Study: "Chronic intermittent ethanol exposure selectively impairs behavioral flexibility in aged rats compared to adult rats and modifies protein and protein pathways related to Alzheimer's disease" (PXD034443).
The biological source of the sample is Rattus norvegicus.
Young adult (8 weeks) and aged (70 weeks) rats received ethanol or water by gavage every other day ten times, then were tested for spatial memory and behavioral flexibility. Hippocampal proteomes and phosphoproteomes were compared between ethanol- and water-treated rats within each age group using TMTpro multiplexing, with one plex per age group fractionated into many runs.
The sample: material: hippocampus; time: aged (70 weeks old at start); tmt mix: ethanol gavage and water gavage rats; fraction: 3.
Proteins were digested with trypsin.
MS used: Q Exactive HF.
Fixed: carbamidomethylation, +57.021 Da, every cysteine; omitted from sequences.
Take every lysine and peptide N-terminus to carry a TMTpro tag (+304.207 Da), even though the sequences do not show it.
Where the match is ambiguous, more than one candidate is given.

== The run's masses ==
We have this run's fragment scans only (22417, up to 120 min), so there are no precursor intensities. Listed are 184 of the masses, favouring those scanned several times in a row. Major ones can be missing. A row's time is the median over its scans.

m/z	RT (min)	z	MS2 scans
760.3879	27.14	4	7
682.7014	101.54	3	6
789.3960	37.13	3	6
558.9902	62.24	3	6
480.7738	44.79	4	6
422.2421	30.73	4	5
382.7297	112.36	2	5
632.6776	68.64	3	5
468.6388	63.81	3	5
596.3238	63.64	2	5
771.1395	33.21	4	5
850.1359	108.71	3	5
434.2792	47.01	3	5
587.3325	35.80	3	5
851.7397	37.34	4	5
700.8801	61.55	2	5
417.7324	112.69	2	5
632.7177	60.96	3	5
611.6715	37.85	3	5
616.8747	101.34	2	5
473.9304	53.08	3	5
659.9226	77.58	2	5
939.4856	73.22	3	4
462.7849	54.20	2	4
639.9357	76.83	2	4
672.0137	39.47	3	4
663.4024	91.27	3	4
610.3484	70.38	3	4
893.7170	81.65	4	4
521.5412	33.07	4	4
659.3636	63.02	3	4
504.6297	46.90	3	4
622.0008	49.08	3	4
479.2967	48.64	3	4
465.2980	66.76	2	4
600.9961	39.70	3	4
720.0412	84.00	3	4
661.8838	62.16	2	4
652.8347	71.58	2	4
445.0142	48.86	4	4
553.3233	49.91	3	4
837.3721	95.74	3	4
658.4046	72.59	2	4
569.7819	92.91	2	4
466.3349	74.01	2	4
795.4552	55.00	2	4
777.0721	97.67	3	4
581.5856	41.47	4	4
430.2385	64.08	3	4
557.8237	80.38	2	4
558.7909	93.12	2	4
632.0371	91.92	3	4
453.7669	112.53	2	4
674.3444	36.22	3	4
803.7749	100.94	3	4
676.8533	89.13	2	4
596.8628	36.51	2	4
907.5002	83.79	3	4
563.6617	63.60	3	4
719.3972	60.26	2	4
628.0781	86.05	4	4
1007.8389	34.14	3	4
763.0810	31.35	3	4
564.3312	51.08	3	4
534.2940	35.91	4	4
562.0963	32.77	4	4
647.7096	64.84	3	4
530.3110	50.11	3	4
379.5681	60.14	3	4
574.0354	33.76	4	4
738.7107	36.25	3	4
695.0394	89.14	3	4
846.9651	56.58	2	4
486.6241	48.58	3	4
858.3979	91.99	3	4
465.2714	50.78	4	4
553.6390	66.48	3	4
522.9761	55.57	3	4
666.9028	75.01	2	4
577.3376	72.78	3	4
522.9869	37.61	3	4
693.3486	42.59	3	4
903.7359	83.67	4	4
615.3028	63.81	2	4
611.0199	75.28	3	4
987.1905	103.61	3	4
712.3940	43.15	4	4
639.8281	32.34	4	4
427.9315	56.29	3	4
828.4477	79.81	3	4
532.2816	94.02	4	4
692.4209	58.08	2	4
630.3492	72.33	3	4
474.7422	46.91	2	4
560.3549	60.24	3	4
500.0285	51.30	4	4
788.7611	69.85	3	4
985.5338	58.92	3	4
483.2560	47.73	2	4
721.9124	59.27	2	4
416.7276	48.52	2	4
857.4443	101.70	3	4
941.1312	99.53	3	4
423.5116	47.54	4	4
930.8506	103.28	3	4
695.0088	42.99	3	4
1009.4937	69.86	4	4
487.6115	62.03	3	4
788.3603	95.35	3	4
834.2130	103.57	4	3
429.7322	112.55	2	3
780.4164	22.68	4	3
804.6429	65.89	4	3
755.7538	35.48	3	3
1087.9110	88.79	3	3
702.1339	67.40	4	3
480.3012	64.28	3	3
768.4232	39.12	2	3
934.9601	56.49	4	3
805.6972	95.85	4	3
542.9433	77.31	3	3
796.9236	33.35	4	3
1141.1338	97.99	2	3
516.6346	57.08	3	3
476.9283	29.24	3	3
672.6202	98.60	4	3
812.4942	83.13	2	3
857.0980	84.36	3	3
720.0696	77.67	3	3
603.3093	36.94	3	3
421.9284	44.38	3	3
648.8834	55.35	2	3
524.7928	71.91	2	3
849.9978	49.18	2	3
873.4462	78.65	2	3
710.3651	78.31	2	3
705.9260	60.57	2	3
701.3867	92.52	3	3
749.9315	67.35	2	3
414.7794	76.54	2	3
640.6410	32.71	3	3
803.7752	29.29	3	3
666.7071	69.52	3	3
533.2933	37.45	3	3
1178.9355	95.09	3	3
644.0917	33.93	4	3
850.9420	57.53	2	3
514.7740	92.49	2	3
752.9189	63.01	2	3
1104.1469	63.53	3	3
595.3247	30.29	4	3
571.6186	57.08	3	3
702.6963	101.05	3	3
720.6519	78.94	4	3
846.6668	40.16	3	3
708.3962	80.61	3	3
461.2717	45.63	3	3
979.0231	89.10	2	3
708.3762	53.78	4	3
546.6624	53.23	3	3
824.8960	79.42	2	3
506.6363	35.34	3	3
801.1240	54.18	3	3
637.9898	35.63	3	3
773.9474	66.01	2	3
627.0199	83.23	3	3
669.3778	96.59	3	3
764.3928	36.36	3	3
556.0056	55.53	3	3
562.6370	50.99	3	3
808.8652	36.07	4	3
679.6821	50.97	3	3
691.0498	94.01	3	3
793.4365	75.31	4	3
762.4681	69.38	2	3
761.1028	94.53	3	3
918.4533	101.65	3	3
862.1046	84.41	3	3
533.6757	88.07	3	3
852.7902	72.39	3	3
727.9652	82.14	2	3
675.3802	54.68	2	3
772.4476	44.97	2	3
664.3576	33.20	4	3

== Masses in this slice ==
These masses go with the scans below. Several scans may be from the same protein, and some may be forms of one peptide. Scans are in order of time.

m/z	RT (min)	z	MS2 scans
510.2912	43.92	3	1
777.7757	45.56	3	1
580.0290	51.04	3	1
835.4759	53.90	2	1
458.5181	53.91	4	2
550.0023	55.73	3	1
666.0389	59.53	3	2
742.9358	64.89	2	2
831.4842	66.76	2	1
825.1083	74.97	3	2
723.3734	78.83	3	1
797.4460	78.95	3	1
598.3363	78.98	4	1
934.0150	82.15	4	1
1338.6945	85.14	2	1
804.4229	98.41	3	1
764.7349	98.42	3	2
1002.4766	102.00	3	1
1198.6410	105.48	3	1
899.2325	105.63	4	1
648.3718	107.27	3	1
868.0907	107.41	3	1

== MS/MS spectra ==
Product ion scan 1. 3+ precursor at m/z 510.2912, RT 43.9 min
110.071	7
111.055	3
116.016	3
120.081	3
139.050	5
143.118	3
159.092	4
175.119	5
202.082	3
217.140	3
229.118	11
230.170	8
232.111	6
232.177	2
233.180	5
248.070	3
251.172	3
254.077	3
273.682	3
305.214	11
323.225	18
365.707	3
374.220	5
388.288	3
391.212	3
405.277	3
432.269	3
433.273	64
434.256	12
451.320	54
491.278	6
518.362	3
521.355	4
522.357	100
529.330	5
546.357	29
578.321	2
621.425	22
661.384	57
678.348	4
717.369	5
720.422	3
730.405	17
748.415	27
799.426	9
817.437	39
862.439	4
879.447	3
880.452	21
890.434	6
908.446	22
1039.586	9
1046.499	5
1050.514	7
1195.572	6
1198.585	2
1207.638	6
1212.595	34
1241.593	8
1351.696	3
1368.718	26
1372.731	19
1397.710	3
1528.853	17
Assignment: QLDSCVAK (secure, 99%)
Fragment ions:
* 522.357 = y2
* 433.273 = b1
* 661.384 = b3
* 451.320 = y1
* 546.357 = b2
* 748.415 = b4
* 621.425 = y3
* 908.446 = b5
* 880.452 = a5
* 730.405 = b4-H2O
* 229.118 = internal LD
* 305.214 = cleaved tag
* 890.434 = b5-H2O
* 529.330 = b2-NH3
* 405.277 = a1
* 518.362 = a2
* 720.422 = a4
* 248.070 = internal SC

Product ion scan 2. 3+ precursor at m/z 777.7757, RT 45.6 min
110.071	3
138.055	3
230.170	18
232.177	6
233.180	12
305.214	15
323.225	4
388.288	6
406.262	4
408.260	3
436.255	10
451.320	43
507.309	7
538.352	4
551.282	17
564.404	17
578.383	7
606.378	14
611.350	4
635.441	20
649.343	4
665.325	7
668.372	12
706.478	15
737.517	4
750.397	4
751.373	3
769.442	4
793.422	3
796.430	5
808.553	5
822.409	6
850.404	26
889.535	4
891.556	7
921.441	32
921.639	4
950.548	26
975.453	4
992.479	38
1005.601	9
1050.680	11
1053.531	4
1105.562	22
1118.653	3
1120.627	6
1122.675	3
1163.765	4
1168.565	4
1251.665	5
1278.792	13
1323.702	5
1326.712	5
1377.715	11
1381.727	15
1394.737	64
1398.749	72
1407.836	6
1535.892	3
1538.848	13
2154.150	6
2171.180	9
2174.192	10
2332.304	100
Assignment: KAIEIDEQQGCK (probable, 90%)
Fragment ions:
* 451.320 = y1
* 305.214 = cleaved tag
* 1278.792 = b6
* 668.372 = y3
* 1050.680 = b4
* 1407.836 = b7
* 808.553 = b2
* 796.430 = y4
* 921.639 = b3
* 737.517 = b1
* 1163.765 = b5
* 611.350 = y2
* 1053.531 = y6
* 1168.565 = y7
* 1535.892 = b8

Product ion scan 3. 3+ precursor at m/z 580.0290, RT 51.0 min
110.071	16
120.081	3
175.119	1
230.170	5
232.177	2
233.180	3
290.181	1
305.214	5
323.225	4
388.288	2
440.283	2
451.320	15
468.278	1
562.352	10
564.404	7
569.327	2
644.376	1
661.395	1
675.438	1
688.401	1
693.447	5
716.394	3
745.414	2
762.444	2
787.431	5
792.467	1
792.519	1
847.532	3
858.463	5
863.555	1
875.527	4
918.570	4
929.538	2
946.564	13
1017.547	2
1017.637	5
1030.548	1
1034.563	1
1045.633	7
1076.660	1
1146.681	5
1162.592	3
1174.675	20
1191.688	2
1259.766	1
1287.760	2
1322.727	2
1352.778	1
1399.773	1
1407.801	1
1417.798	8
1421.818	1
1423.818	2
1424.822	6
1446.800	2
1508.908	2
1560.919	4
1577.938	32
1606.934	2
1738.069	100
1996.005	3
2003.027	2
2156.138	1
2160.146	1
Assignment: RAETLAVEIK (secure, 99%)
Fragment ions:
* 1738.069 = p
* 1174.675 = b8
* 451.320 = y1
* 946.564 = b6
* 1045.633 = b7
* 564.404 = y2
* 1017.637 = a7
* 693.447 = y3
* 305.214 = cleaved tag
* 1146.681 = a8
* 918.570 = a6
* 875.527 = b5
* 847.532 = a5
* 745.414 = b4-NH3
* 929.538 = b6-NH3
* 762.444 = b4
* 1287.760 = b9
* 1259.766 = a9
* 863.555 = y5
* 661.395 = b3
* 792.519 = y4
* 675.438 = y3-H2O

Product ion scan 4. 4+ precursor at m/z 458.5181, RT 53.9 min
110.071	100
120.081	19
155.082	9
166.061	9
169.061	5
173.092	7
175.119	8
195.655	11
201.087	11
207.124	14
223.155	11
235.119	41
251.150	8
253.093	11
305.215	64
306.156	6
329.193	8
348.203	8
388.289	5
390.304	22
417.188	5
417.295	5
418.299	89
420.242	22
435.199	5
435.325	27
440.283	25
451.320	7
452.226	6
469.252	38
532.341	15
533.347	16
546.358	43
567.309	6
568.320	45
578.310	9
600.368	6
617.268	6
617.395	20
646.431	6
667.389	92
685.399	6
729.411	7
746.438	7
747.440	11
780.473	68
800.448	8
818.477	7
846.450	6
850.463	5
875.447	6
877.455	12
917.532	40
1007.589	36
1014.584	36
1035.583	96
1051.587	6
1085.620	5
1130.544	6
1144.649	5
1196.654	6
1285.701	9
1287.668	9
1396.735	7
Assignment: LQAEAPHIVVGT(-h2o)PGR (probable, 90%)
Fragment ions:
* 110.071 = immonium H
* 667.389 = y7
* 418.299 = b1
* 780.473 = y8
* 305.215 = cleaved tag
* 568.320 = y6
* 546.358 = b2
* 235.119 = internal PH
* 917.532 = y9
* 469.252 = y5
* 1014.584 = y10
* 390.304 = a1
* 617.395 = b3
* 207.124 = internal PH-CO
* 201.087 = internal AE
* 223.155 = internal HI-CO
* 1285.701 = y13
* 155.082 = internal PG
* 251.150 = internal HI
* 348.203 = internal PHI
* 329.193 = y3
* 175.119 = y1
* 729.411 = b4-NH3
* 1396.735 = y14-NH3
* 746.438 = b4
* 173.092 = internal AE-CO
* 1051.587 = b7
* 1196.654 = y12-H2O
* 452.226 = y5-NH3
* 306.156 = internal APH
* 600.368 = b3-NH3
* 1085.620 = y11
* 435.199 = internal EAPH

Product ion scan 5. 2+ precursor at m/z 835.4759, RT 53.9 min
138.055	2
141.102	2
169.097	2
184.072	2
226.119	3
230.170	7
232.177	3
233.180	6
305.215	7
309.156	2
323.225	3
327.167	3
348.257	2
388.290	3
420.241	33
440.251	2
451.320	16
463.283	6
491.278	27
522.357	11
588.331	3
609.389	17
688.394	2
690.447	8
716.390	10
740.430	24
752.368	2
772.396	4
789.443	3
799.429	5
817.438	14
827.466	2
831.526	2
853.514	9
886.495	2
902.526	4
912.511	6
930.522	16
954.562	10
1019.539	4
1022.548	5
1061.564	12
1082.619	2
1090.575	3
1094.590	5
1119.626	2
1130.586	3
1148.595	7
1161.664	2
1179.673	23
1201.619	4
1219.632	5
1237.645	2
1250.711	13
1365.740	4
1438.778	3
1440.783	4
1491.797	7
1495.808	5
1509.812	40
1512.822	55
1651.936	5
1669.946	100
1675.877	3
Assignment: DAPQTIMSAK (secure, 99%)
Fragment ions:
* 1669.946 = p
* 420.241 = b1
* 491.278 = b2
* 740.430 = y4
* 1179.673 = y8
* 609.389 = y3
* 451.320 = y1
* 930.522 = b6
* 817.438 = b5
* 1250.711 = y9
* 1061.564 = b7
* 522.357 = y2
* 954.562 = y6
* 716.390 = b4
* 853.514 = y5
* 1148.595 = b8
* 305.215 = cleaved tag
* 912.511 = b6-H2O
* 463.283 = a2
* 1219.632 = b9
* 799.429 = b5-H2O
* 902.526 = a6
* 1201.619 = b9-H2O
* 1130.586 = b8-H2O
* 789.443 = a5
* 588.331 = b3
* 226.119 = internal PQ
* 327.167 = internal PQT
* 1082.619 = y7
* 688.394 = a4
* 169.097 = internal AP
* 309.156 = internal PQT-H2O
* 141.102 = internal AP-CO
* 440.251 = internal PQTI
* 1161.664 = y8-H2O

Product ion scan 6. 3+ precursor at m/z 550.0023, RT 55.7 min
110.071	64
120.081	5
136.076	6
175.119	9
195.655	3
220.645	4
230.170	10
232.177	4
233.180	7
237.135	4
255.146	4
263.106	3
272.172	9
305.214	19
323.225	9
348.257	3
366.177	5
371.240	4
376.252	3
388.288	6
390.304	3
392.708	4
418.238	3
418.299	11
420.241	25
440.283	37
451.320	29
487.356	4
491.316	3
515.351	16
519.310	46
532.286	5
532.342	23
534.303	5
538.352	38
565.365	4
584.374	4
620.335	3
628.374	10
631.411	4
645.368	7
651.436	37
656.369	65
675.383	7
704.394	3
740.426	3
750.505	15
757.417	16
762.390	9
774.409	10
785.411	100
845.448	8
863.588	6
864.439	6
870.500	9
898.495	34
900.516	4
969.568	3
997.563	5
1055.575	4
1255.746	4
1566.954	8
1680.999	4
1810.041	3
Assignment: DVHELVLSK (secure, 99%)
Fragment ions:
* 785.411 = b4
* 656.369 = b3
* 110.071 = immonium H
* 519.310 = b2
* 538.352 = y2
* 651.436 = y3
* 898.495 = b5
* 451.320 = y1
* 420.241 = b1
* 305.214 = cleaved tag
* 757.417 = a4
* 750.505 = y4
* 628.374 = a3
* 870.500 = a5
* 863.588 = y5
* 366.177 = internal VHE
* 997.563 = b6
* 237.135 = internal VH
* 969.568 = a6
* 491.316 = a2

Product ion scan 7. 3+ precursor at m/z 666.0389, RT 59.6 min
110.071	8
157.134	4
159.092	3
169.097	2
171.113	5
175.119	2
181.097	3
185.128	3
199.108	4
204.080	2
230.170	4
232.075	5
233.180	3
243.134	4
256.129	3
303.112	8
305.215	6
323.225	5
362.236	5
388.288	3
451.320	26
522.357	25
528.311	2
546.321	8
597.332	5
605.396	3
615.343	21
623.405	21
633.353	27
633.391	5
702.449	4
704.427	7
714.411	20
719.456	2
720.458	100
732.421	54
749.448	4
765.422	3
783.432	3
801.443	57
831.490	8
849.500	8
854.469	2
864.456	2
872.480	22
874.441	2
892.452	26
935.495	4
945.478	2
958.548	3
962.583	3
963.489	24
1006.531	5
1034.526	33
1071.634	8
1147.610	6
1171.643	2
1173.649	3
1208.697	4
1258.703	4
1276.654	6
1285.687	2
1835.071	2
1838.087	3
Assignment: GPSSVCAALEPTAK (secure, 99%)
Fragment ions:
* 720.458 = y4
* 732.421 = b5
* 1034.526 = b8
* 633.353 = b4
* 892.452 = b6
* 451.320 = y1
* 522.357 = y2
* 963.489 = b7
* 615.343 = b4-H2O
* 623.405 = y3
* 714.411 = b5-H2O
* 546.321 = b3
* 849.500 = y5
* 303.112 = internal CAA
* 831.490 = y5-H2O
* 704.427 = a5
* 1147.610 = b9
* 1276.654 = b10
* 305.215 = cleaved tag
* 171.113 = internal PT-CO
* 1006.531 = a8
* 362.236 = b1
* 232.075 = internal CA
* 199.108 = internal PT
* 702.449 = y4-H2O
* 935.495 = a7
* 157.134 = internal AL-CO
* 243.134 = internal LE
* 962.583 = y6
* 181.097 = internal PT-H2O
* 605.396 = y3-H2O
* 185.128 = internal AL
* 528.311 = b3-H2O
* 864.456 = a6
* 204.080 = internal CA-CO
* 945.478 = b7-H2O
* 874.441 = b6-H2O

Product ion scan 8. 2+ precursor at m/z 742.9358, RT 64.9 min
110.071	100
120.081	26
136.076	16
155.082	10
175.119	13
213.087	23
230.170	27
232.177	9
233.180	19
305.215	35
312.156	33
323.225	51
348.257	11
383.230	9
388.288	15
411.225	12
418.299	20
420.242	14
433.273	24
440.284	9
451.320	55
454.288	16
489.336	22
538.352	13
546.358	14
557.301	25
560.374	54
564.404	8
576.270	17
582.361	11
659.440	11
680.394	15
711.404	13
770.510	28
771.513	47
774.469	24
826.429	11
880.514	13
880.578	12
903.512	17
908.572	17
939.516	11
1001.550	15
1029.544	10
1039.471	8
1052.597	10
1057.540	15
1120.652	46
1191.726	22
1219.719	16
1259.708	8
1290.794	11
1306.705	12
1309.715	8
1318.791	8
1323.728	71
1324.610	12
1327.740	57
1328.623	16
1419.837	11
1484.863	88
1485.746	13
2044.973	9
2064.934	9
Assignment: QLLDEMK (probable, 90%)
Fragment ions:
* 1484.863 = p
* 451.320 = y1
* 305.215 = cleaved tag
* 774.469 = b4
* 433.273 = b1
* 903.512 = b5
* 546.358 = b2
* 711.404 = y3
* 826.429 = y4
* 659.440 = b3
* 939.516 = y5
* 582.361 = y2
* 1052.597 = y6

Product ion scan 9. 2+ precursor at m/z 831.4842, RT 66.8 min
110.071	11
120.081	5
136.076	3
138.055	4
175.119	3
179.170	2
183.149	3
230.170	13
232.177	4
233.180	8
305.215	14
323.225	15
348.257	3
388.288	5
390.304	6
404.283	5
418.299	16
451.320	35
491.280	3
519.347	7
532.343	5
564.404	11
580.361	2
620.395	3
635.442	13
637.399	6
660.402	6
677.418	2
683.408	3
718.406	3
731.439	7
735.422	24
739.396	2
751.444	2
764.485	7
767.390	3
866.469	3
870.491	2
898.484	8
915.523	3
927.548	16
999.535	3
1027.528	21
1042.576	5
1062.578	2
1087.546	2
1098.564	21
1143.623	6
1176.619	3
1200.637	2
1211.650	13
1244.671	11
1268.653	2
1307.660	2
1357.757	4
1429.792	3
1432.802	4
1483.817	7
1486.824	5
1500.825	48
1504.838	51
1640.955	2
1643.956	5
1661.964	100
Assignment: LTTDYEALK (secure, 99%)
Fragment ions:
* 1661.964 = p
* 451.320 = y1
* 735.422 = b4
* 1027.528 = b6
* 1098.564 = b7
* 418.299 = b1
* 927.548 = y5
* 305.215 = cleaved tag
* 1211.650 = b8
* 635.442 = y3
* 1244.671 = y8
* 564.404 = y2
* 898.484 = b5
* 519.347 = b2
* 764.485 = y4
* 390.304 = a1
* 1143.623 = y7
* 1042.576 = y6
* 136.076 = immonium Y
* 999.535 = a6
* 620.395 = b3
* 870.491 = a5

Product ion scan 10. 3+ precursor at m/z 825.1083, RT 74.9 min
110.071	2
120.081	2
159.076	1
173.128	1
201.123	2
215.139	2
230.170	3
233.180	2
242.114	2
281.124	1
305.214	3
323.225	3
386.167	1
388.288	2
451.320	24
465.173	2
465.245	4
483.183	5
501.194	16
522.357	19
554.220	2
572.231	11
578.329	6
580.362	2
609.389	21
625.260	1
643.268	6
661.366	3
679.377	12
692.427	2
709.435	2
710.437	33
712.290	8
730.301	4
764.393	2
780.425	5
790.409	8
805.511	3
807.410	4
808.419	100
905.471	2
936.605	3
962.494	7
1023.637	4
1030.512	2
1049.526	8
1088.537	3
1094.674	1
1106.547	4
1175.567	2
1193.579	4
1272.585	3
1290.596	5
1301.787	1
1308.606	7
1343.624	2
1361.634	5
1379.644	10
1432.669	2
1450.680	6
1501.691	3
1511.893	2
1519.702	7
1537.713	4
Assignment: CLTEPGSGSDAASLLTSAK (secure, 99%)
Fragment ions:
* 808.419 = b4
* 710.437 = y4
* 451.320 = y1
* 609.389 = y3
* 522.357 = y2
* 501.194 = internal PGSGSD
* 679.377 = b3
* 1379.644 = b11
* 1049.526 = b7
* 790.409 = b4-H2O
* 1519.702 = b13-H2O
* 1308.606 = b10
* 962.494 = b6
* 578.329 = b2
* 1450.680 = b12
* 1361.634 = b11-H2O
* 780.425 = a4
* 1290.596 = b10-H2O
* 1023.637 = y7
* 1193.579 = b9
* 1537.713 = b13
* 1106.547 = b8
* 465.245 = b1
* 305.214 = cleaved tag
* 936.605 = y6
* 805.511 = y5-H2O
* 1088.537 = b8-H2O
* 661.366 = b3-H2O
* 1432.669 = b12-H2O
* 905.471 = b5
* 692.427 = y4-H2O
* 215.139 = internal LT
* 1175.567 = b9-H2O
* 242.114 = internal PGS
* 201.123 = internal SL
* 173.128 = internal SL-CO
* 159.076 = internal AS
* 386.167 = internal PGSGS
* 1094.674 = y8

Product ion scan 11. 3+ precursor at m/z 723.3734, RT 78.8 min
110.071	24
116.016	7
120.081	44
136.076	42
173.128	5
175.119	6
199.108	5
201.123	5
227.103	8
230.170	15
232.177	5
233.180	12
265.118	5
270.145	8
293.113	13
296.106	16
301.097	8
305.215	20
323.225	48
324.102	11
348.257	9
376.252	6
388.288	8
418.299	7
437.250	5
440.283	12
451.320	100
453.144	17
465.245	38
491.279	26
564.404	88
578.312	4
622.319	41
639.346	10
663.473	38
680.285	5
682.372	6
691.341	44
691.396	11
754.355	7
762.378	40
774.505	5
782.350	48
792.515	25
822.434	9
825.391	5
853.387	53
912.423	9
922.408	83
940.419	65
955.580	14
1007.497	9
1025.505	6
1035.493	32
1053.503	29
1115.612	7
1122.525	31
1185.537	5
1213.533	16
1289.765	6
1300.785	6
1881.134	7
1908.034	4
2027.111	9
Assignment: ADMCASLCYEVLK (secure, 99%)
Fragment ions:
* 451.320 = y1
* 564.404 = y2
* 922.408 = b6-H2O
* 940.419 = b6
* 853.387 = b5
* 782.350 = b4
* 136.076 = immonium Y
* 622.319 = b3
* 663.473 = y3
* 1035.493 = b7-H2O
* 1053.503 = b7
* 491.279 = b2
* 792.515 = y4
* 305.215 = cleaved tag
* 453.144 = internal CYE
* 296.106 = internal CY-CO
* 1213.533 = b8
* 955.580 = y5
* 293.113 = internal YE
* 324.102 = internal CY
* 348.257 = a1
* 912.423 = a6
* 1115.612 = y6
* 754.355 = a4
* 1025.505 = a7
* 376.252 = b1
* 825.391 = a5
* 201.123 = internal SL
* 774.505 = y4-H2O
* 173.128 = internal SL-CO
* 1185.537 = a8
* 265.118 = internal YE-CO

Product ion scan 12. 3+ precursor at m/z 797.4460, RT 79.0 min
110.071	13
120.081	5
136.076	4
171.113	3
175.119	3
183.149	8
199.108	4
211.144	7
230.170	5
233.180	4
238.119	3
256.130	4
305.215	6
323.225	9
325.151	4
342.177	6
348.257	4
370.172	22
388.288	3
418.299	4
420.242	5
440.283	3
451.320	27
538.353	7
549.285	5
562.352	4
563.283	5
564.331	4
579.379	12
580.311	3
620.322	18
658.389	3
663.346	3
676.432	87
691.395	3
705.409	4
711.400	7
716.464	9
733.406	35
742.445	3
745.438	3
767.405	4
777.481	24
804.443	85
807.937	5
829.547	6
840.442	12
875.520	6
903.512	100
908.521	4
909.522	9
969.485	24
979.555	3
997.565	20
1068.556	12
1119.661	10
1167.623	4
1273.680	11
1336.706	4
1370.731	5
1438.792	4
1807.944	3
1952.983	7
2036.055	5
Assignment: DEALAVPTGNPLMTPQK (secure, 99%)
Fragment ions:
* 903.512 = b6
* 676.432 = y3
* 804.443 = b5
* 733.406 = b4
* 451.320 = y1
* 777.481 = y4
* 370.172 = internal PTGN
* 620.322 = b3
* 579.379 = y2
* 183.149 = internal PL-CO
* 211.144 = internal PL
* 305.215 = cleaved tag
* 875.520 = a6
* 549.285 = b2
* 420.242 = b1
* 908.521 = y5
* 705.409 = a4
* 199.108 = internal PT
* 562.352 = y2-NH3
* 256.130 = internal PTG
* 238.119 = internal PTG-H2O
* 171.113 = internal AV
* 580.311 = internal PTGNPL

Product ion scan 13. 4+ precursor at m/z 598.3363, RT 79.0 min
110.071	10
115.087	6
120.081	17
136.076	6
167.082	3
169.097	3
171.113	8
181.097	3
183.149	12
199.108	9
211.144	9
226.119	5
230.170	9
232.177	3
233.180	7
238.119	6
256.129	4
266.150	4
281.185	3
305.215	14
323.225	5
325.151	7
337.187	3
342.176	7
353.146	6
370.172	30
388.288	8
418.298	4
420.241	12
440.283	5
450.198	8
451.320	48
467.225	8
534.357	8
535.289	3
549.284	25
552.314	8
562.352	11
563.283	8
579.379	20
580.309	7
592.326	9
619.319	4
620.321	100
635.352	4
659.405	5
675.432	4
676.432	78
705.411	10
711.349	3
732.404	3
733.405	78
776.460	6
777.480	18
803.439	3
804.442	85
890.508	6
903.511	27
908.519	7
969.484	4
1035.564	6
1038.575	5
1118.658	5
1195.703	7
Same neutral mass as scan 12, in a different charge state and at about the same time. The peaks in common include scan 12's b4, b5, b6, y1, y2, y3, y4 and y5.
Assignment: DEALAVPTGNPLMTPQK (secure, 99%)
Fragment ions:
* 620.321 = b3
* 804.442 = b5
* 676.432 = y3
* 733.405 = b4
* 451.320 = y1
* 370.172 = internal PTGN
* 903.511 = b6
* 549.284 = b2
* 579.379 = y2
* 777.480 = y4
* 305.215 = cleaved tag
* 420.241 = b1
* 183.149 = internal PL-CO
* 562.352 = y2-NH3
* 705.411 = a4
* 211.144 = internal PL
* 592.326 = a3
* 199.108 = internal PT
* 171.113 = internal AV
* 467.225 = internal PTGNP
* 580.309 = internal PTGNPL
* 908.519 = y5
* 890.508 = y5-H2O
* 238.119 = internal PTG-H2O
* 226.119 = internal PQ
* 659.405 = y3-NH3
* 1118.658 = y7
* 256.129 = internal PTG
* 181.097 = internal PT-H2O

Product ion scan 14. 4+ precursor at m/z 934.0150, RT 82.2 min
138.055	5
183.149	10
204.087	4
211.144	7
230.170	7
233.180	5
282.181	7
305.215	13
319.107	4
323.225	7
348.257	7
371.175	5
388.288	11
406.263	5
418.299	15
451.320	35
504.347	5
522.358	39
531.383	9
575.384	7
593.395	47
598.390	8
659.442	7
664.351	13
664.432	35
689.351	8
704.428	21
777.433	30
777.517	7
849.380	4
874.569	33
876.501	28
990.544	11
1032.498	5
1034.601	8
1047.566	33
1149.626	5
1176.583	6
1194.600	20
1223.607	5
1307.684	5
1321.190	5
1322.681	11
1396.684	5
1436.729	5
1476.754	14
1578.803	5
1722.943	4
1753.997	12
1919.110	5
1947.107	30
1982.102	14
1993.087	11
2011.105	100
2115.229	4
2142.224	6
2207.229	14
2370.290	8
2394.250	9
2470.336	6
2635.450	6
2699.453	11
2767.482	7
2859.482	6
Assignment: TEEIVNGM(ox)IEAAKPVYTLDCPLAAAK (secure, 99%)
Fragment ions:
* 2011.105 = b13
* 593.395 = y3
* 522.358 = y2
* 664.432 = y4
* 451.320 = y1
* 874.569 = y6
* 1047.566 = b7
* 1947.107 = b13-CH4SO
* 777.433 = b4
* 876.501 = b5
* 704.428 = internal EAAK
* 1194.600 = b8
* 2207.229 = b15
* 664.351 = b3
* 305.215 = cleaved tag
* 990.544 = b6
* 2699.453 = b19
* 1993.087 = b13-H2O
* 183.149 = internal PL-CO
* 689.351 = internal PVYTLD
* 2370.290 = b16
* 1034.601 = y7
* 282.181 = internal PLA
* 211.144 = internal PL
* 777.517 = y5
* 575.384 = y3-H2O
* 2859.482 = b20
* 1176.583 = b8-H2O
* 2635.450 = b19-CH4SO
* 1307.684 = b9
* 504.347 = y2-H2O
* 1149.626 = y8
* 1436.729 = b10
* 371.175 = internal CPL
* 1578.803 = b12
* 406.263 = b1
* 1722.943 = y13
* 319.107 = internal NGM(ox)

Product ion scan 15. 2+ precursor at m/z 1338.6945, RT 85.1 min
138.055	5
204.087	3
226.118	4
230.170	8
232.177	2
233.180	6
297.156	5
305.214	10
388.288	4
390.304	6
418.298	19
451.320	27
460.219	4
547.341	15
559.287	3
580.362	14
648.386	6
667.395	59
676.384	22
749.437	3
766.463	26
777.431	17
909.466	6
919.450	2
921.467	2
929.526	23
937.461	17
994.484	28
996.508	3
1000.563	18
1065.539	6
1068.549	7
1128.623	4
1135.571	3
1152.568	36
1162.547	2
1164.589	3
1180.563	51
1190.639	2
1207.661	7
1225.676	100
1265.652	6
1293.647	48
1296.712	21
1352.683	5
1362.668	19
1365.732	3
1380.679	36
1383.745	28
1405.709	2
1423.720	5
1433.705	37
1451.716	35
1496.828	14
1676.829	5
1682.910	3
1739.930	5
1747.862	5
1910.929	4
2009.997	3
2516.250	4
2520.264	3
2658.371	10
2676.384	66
Assignment: LEETCGWLSAPQAYVSEK (secure, 99%)
Fragment ions:
* 1225.676 = y8
* 2676.384 = p
* 667.395 = y3
* 1180.563 = b7
* 1293.647 = b8
* 1433.705 = b10-H2O
* 1380.679 = b9
* 1152.568 = a7
* 1451.716 = b10
* 1383.745 = y10
* 994.484 = b6
* 451.320 = y1
* 766.463 = y4
* 929.526 = y5
* 676.384 = b3
* 1296.712 = y9
* 1362.668 = b9-H2O
* 418.298 = b1
* 1000.563 = y6
* 937.461 = b5
* 777.431 = b4
* 547.341 = b2
* 580.362 = y2
* 1496.828 = y11
* 305.214 = cleaved tag
* 1207.661 = y8-H2O
* 909.466 = a5
* 648.386 = a3
* 390.304 = a1
* 1265.652 = a8
* 1423.720 = a10
* 1747.862 = b13
* 297.156 = internal APQ
* 1676.829 = b12
* 1352.683 = a9
* 1739.930 = y13
* 226.118 = internal PQ
* 1128.623 = y7
* 1910.929 = b14
* 460.219 = internal PQAY
* 749.437 = y4-NH3
* 2009.997 = b15
* 1365.732 = y10-H2O
* 559.287 = internal PQAYV
* 1682.910 = y12
* 919.450 = b5-H2O
* 1162.547 = b7-H2O

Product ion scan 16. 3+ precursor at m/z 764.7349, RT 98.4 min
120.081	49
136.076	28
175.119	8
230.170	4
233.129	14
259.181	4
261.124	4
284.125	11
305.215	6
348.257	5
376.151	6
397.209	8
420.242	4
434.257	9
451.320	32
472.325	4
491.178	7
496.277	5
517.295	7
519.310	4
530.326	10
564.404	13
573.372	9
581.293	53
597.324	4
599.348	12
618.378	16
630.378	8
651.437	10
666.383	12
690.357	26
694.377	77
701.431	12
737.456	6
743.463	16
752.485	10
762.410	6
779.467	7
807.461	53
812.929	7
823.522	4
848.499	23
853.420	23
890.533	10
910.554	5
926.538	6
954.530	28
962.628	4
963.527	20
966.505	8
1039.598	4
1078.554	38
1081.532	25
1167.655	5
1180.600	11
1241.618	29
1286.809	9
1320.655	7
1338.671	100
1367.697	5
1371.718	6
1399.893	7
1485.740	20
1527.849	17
Assignment: EM(ox)LLFPYDDFQTAILR (secure, 99%)
Fragment ions:
* 1338.671 = y11
* 694.377 = b3
* 807.461 = b4
* 581.293 = b2
* 120.081 = immonium F
* 1078.554 = y9
* 1241.618 = y10
* 136.076 = immonium Y
* 954.530 = b5
* 848.499 = y7
* 963.527 = y8
* 1485.740 = y12
* 743.463 = b4-CH4SO
* 233.129 = internal PY-CO
* 666.383 = a3
* 701.431 = y6
* 890.533 = b5-CH4SO
* 434.257 = b1
* 573.372 = y5
* 630.378 = b3-CH4SO
* 175.119 = y1
* 491.178 = internal PYDD
* 779.467 = a4
* 1320.655 = y11-H2O
* 517.295 = b2-CH4SO
* 926.538 = a5
* 376.151 = internal PYD
* 305.215 = cleaved tag
* 261.124 = internal PY
* 472.325 = y4

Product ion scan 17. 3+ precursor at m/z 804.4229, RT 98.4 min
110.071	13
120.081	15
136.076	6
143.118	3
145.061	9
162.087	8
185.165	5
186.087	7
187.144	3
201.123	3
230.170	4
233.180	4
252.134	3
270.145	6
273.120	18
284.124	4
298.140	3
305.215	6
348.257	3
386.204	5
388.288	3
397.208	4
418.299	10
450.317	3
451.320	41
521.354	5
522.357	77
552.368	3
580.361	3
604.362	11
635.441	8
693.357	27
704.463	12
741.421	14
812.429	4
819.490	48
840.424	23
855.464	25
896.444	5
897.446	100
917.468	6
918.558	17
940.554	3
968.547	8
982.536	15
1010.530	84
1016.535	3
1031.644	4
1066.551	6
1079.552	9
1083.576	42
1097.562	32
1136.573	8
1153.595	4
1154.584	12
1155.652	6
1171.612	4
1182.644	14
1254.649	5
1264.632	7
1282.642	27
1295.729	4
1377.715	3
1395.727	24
Assignment: LCDFGISGQLVDS(ph)IAK (secure, 98%)
Fragment ions:
* 897.446 = b5
* 1010.530 = b6
* 522.357 = y2
* 819.490 = y5-H3PO4
* 451.320 = y1
* 1097.562 = b7
* 1282.642 = b9
* 693.357 = b3
* 1395.727 = b10
* 840.424 = b4
* 273.120 = internal SGQ
* 918.558 = y6-H3PO4
* 982.536 = a6
* 120.081 = immonium F
* 704.463 = y4-H3PO4
* 1154.584 = b8
* 418.299 = b1
* 1079.552 = b7-H2O
* 145.061 = internal SG
* 635.441 = y3
* 1136.573 = b8-H2O
* 186.087 = internal GQ
* 1264.632 = b9-H2O
* 305.215 = cleaved tag
* 917.468 = y5
* 386.204 = internal ISGQ
* 1254.649 = a9
* 812.429 = a4
* 1031.644 = y7-H3PO4
* 1016.535 = y6
* 1377.715 = b10-H2O
* 201.123 = internal IS

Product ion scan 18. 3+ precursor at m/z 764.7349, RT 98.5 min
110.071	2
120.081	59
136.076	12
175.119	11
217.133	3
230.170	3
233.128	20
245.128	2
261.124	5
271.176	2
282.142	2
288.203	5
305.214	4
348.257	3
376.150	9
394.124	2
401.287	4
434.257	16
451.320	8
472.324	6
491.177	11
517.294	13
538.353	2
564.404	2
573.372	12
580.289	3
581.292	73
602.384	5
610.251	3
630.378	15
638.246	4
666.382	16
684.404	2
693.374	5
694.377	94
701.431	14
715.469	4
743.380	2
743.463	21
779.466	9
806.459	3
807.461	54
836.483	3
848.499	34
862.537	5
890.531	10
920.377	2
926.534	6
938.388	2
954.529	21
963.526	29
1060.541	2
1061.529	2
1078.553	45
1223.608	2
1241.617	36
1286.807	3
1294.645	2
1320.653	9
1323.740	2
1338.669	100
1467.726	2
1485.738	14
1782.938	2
Same precursor as scan 16 and at about the same time. Recurring here: that scan's y5, y6, y7, y8, y9, y10, y11 and y12.
Assignment: EM(ox)LLFPYDDFQTAILR (secure, 99%)
Fragment ions:
* 1338.669 = y11
* 694.377 = b3
* 581.292 = b2
* 120.081 = immonium F
* 807.461 = b4
* 1078.553 = y9
* 1241.617 = y10
* 848.499 = y7
* 963.526 = y8
* 954.529 = b5
* 743.463 = b4-CH4SO
* 233.128 = internal PY-CO
* 434.257 = b1
* 666.382 = a3
* 630.378 = b3-CH4SO
* 701.431 = y6
* 1485.738 = y12
* 517.294 = b2-CH4SO
* 573.372 = y5
* 136.076 = immonium Y
* 491.177 = internal PYDD
* 175.119 = y1
* 890.531 = b5-CH4SO
* 1320.653 = y11-H2O
* 779.466 = a4
* 376.150 = internal PYD
* 926.534 = a5
* 472.324 = y4
* 261.124 = internal PY
* 288.203 = y2
* 305.214 = cleaved tag
* 401.287 = y3
* 638.246 = internal PYDDF
* 217.133 = internal FP-CO
* 271.176 = y2-NH3
* 684.404 = y6-NH3
* 245.128 = internal FP
* 394.124 = internal YDD
* 1467.726 = y12-H2O
* 1061.529 = y9-NH3
* 1223.608 = y10-H2O
* 1060.541 = y9-H2O

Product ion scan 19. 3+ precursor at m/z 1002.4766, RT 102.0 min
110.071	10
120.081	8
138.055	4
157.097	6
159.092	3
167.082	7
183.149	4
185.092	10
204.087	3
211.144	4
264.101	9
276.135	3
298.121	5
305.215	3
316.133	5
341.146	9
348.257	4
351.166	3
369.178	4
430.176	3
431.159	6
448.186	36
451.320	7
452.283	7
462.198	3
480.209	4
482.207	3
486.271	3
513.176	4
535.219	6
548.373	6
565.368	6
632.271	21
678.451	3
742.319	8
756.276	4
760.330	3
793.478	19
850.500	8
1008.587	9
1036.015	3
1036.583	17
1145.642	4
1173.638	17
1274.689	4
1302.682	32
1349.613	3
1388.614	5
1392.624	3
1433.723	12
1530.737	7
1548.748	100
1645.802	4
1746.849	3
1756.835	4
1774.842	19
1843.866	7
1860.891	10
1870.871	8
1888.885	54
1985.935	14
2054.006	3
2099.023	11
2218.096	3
Assignment: FILDGWHEMDPENPLFQPSPSMN (secure, 99%)
Fragment ions:
* 1548.748 = b10
* 1888.885 = b13
* 448.186 = y4
* 1302.682 = b8
* 632.271 = y6
* 1774.842 = b12
* 793.478 = b4
* 1036.583 = b6
* 1173.638 = b7
* 1985.935 = b14
* 1433.723 = b9
* 2099.023 = b15
* 185.092 = internal PS
* 110.071 = immonium H
* 1860.891 = a13
* 1008.587 = a6
* 264.101 = y2
* 341.146 = internal PEN
* 850.500 = b5
* 742.319 = y7-H2O
* 120.081 = immonium F
* 1870.871 = b13-H2O
* 452.283 = b1
* 1530.737 = b10-H2O
* 167.082 = internal PS-H2O
* 431.159 = y4-NH3
* 565.368 = b2
* 157.097 = internal PS-CO
* 535.219 = y5
* 298.121 = internal PSM-H2O
* 316.133 = internal PSM
* 1145.642 = a7
* 1645.802 = b11
* 211.144 = internal PL
* 1756.835 = b12-H2O
* 183.149 = internal PL-CO
* 513.176 = internal HEMD
* 1274.689 = a8
* 369.178 = internal PSPS
* 486.271 = internal PLFQ
* 760.330 = y7
* 305.215 = cleaved tag
* 1746.849 = a12
* 678.451 = b3
* 159.092 = immonium W
* 276.135 = internal FQ
* 430.176 = y4-H2O

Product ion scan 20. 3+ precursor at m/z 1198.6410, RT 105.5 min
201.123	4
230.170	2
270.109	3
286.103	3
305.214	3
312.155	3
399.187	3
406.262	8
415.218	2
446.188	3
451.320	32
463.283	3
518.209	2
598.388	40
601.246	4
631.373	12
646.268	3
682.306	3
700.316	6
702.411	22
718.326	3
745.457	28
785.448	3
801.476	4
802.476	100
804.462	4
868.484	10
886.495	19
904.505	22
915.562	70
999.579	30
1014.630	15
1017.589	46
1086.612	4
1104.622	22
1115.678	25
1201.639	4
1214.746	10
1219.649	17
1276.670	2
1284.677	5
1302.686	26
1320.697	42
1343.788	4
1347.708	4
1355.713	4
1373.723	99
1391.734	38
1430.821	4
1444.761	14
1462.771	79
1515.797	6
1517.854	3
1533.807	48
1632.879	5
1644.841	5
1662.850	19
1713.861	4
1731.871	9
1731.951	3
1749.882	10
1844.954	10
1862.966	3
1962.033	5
Assignment: TGPAATTLSDTAAAESLVDSSEVTVIGFFK (secure, 99%)
Fragment ions:
* 802.476 = y4
* 1373.723 = b12-H2O
* 1462.771 = b13
* 915.562 = y5
* 1533.807 = b14
* 1017.589 = b8
* 1320.697 = b11
* 598.388 = y2
* 1391.734 = b12
* 451.320 = y1
* 999.579 = b8-H2O
* 745.457 = y3
* 1302.686 = b11-H2O
* 1115.678 = y7
* 1104.622 = b9
* 702.411 = b5
* 904.505 = b7
* 1662.850 = b15
* 886.495 = b7-H2O
* 1219.649 = b10
* 1014.630 = y6
* 1444.761 = b13-H2O
* 631.373 = b4
* 1749.882 = b16
* 1844.954 = b17-H2O
* 1214.746 = y8
* 1731.871 = b16-H2O
* 406.262 = b1
* 1515.797 = b14-H2O
* 1632.879 = y12
* 1962.033 = b18
* 1644.841 = b15-H2O
* 1343.788 = y9
* 201.123 = internal LS
* 1086.612 = b9-H2O
* 1201.639 = b10-H2O
* 1430.821 = y10
* 463.283 = b2
* 305.214 = cleaved tag
* 785.448 = b6-H2O
* 1862.966 = b17
* 1517.854 = y11
* 1731.951 = y13
* 415.218 = internal SLVD

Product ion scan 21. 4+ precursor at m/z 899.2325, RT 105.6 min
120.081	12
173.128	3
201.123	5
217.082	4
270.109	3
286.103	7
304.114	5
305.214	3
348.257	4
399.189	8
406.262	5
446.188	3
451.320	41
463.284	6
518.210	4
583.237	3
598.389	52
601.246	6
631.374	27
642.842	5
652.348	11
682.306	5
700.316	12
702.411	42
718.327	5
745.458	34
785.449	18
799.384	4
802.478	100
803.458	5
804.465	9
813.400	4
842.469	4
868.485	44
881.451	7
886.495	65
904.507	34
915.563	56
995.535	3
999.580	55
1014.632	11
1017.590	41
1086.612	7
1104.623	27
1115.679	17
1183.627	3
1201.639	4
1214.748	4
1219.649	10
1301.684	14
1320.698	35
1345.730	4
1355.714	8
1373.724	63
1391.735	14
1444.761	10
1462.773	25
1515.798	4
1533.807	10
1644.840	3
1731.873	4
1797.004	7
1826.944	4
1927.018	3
The same neutral mass as scan 20, in a different charge state and at about the same time. Recurring here: that scan's y1, y2, y3, y4, y5, y6, y7 and y8.
Assignment: TGPAATTLSDTAAAESLVDSSEVTVIGFFK (secure, 99%)
Fragment ions:
* 802.478 = y4
* 886.495 = b7-H2O
* 1373.724 = b12-H2O
* 915.563 = y5
* 999.580 = b8-H2O
* 598.389 = y2
* 702.411 = b5
* 1017.590 = b8
* 451.320 = y1
* 1320.698 = b11
* 904.507 = b7
* 745.458 = y3
* 1104.623 = b9
* 631.374 = b4
* 1462.773 = b13
* 785.449 = b6-H2O
* 1115.679 = y7
* 1391.735 = b12
* 120.081 = immonium F
* 1014.632 = y6
* 1219.649 = b10
* 1444.761 = b13-H2O
* 1533.807 = b14
* 286.103 = internal SDT-H2O
* 1086.612 = b9-H2O
* 463.284 = b2
* 803.458 = b6
* 201.123 = internal LS
* 406.262 = b1
* 304.114 = internal SDT
* 1214.748 = y8
* 217.082 = internal DT
* 1731.873 = b16-H2O
* 1201.639 = b10-H2O
* 1515.798 = b14-H2O
* 305.214 = cleaved tag
* 1644.840 = b15-H2O
* 173.128 = internal LS-CO

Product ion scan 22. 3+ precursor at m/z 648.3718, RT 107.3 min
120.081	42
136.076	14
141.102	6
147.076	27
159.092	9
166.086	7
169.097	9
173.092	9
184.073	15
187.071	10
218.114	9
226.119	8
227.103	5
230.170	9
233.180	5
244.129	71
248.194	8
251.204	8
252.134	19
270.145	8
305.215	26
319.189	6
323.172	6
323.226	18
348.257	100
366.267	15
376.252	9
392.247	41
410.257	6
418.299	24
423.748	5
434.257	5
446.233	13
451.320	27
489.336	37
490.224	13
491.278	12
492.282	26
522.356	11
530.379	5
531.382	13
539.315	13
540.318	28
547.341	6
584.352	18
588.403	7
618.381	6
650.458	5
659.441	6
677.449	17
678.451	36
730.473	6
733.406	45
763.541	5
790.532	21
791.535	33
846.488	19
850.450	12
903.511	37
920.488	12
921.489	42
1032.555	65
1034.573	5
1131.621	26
Assignment: EIADLGEVLATAVIPQ (secure, 99%)
Fragment ions:
* 244.129 = y2
* 1032.555 = b7
* 733.406 = b4
* 903.511 = b6
* 147.076 = y1
* 1131.621 = b8
* 305.215 = cleaved tag
* 846.488 = b5
* 226.119 = y2-H2O
* 618.381 = b3
* 547.341 = b2
* 434.257 = b1
* 227.103 = y2-NH3

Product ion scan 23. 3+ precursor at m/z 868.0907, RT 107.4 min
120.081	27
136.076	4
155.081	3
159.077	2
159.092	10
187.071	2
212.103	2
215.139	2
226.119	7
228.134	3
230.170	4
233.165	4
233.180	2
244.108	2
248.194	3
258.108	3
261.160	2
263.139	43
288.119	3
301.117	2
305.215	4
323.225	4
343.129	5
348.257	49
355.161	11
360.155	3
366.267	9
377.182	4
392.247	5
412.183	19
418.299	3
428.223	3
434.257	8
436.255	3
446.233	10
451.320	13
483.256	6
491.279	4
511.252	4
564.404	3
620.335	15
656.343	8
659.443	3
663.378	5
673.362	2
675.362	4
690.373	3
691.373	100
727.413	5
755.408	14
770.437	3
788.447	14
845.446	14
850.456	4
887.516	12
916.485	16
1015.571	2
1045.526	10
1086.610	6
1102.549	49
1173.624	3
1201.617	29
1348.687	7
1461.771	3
Assignment: EWAPGAEGVFLTGEFSGWNPF (secure, 99%)
Fragment ions:
* 691.373 = b3
* 1102.549 = b8
* 263.139 = y2
* 1201.617 = b9
* 120.081 = immonium F
* 412.183 = internal PGAEG
* 916.485 = b6
* 620.335 = b2
* 845.446 = b5
* 355.161 = internal PGAE
* 1045.526 = b7
* 159.092 = immonium W
* 434.257 = b1
* 226.119 = internal APG
* 1348.687 = b10
* 663.378 = a3
* 377.182 = y3
* 305.215 = cleaved tag
* 233.165 = internal FL-CO
* 511.252 = internal PGAEGV
* 1173.624 = a9
* 360.155 = y3-NH3
* 1461.771 = b11
* 155.081 = internal PG
* 288.119 = internal TGE
* 258.108 = internal GAE
* 159.077 = internal TG
* 261.160 = internal FL
* 187.071 = internal EG
* 215.139 = internal LT
* 244.108 = internal GW
* 673.362 = b3-H2O
* 212.103 = internal NP

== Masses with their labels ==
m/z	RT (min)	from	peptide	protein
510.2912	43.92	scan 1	QLDSCVAK	Fam136a
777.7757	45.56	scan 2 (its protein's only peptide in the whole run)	KAIEIDEQQGCK	Fgfr1op2 (rests on one peptide)
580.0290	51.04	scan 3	RAETLAVEIK	Ift74
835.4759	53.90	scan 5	DAPQTIMSAK	Ncoa7
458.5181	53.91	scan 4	LQAEAPHIVVGT(-h2o)PGR	Eif4a2
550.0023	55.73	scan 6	DVHELVLSK	Smchd1
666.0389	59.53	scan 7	GPSSVCAALEPTAK	Ncoa7
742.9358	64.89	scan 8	QLLDEMK	Smchd1
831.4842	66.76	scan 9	LTTDYEALK	Ift74
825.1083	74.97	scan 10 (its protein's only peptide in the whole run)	CLTEPGSGSDAASLLTSAK	Acad8 (rests on one peptide)
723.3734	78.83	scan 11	ADMCASLCYEVLK	Dock9
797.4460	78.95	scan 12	DEALAVPTGNPLMTPQK	Dock9
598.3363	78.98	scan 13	DEALAVPTGNPLMTPQK	Dock9
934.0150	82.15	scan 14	TEEIVNGM(ox)IEAAKPVYTLDCPLAAAK	Aars1
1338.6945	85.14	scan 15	LEETCGWLSAPQAYVSEK	Gbe1
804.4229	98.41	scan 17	LCDFGISGQLVDS(ph)IAK	Map2k4
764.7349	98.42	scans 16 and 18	EM(ox)LLFPYDDFQTAILR	Dock9
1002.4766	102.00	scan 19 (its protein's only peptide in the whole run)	FILDGWHEMDPENPLFQPSPSMN	Hadh (rests on one peptide)
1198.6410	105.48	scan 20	TGPAATTLSDTAAAESLVDSSEVTVIGFFK	P4hb
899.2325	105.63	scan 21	TGPAATTLSDTAAAESLVDSSEVTVIGFFK	P4hb
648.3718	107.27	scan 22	EIADLGEVLATAVIPQ	Aars1
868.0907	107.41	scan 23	EWAPGAEGVFLTGEFSGWNPF	Gbe1

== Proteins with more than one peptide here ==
- Scans 3 and 9: 2 peptides of Intraflagellar transport 74 homolog (Chlamydomonas) (Ift74, F7FIM8). These scans cover residues 135-144 and 522-530 of its 600 residues.
- Scans 5 and 7: 2 peptides of Nuclear receptor coactivator 7 (Ncoa7, A0A8I5XVX5). These scans cover residues 417-430 and 471-480 of its 966 residues.
- Scans 6 and 8: 2 peptides of Structural maintenance of chromosomes flexible hinge domain containing 1 (Smchd1, A0A8I6GAU4). These scans cover residues 347-355 and 1735-1741 of its 2092 residues.
- Scans 11, 12, 13, 16 and 18: 3 peptides of Dedicator of cytokinesis 9 (Dock9, F1LSM8). These scans cover residues 71-86, 1195-1211 and 1492-1504 of its 2116 residues.
- Scans 14 and 22: 2 peptides of Alanine--tRNA ligase, cytoplasmic (Aars1, P50475). These scans cover residues 652-677 and 794-809 of its 968 residues.
- Scans 15 and 23: 2 peptides of 1,4-alpha-glucan branching enzyme (Gbe1, A0A0G2JTB2). These scans cover residues 90-110 and 615-632 of its 727 residues.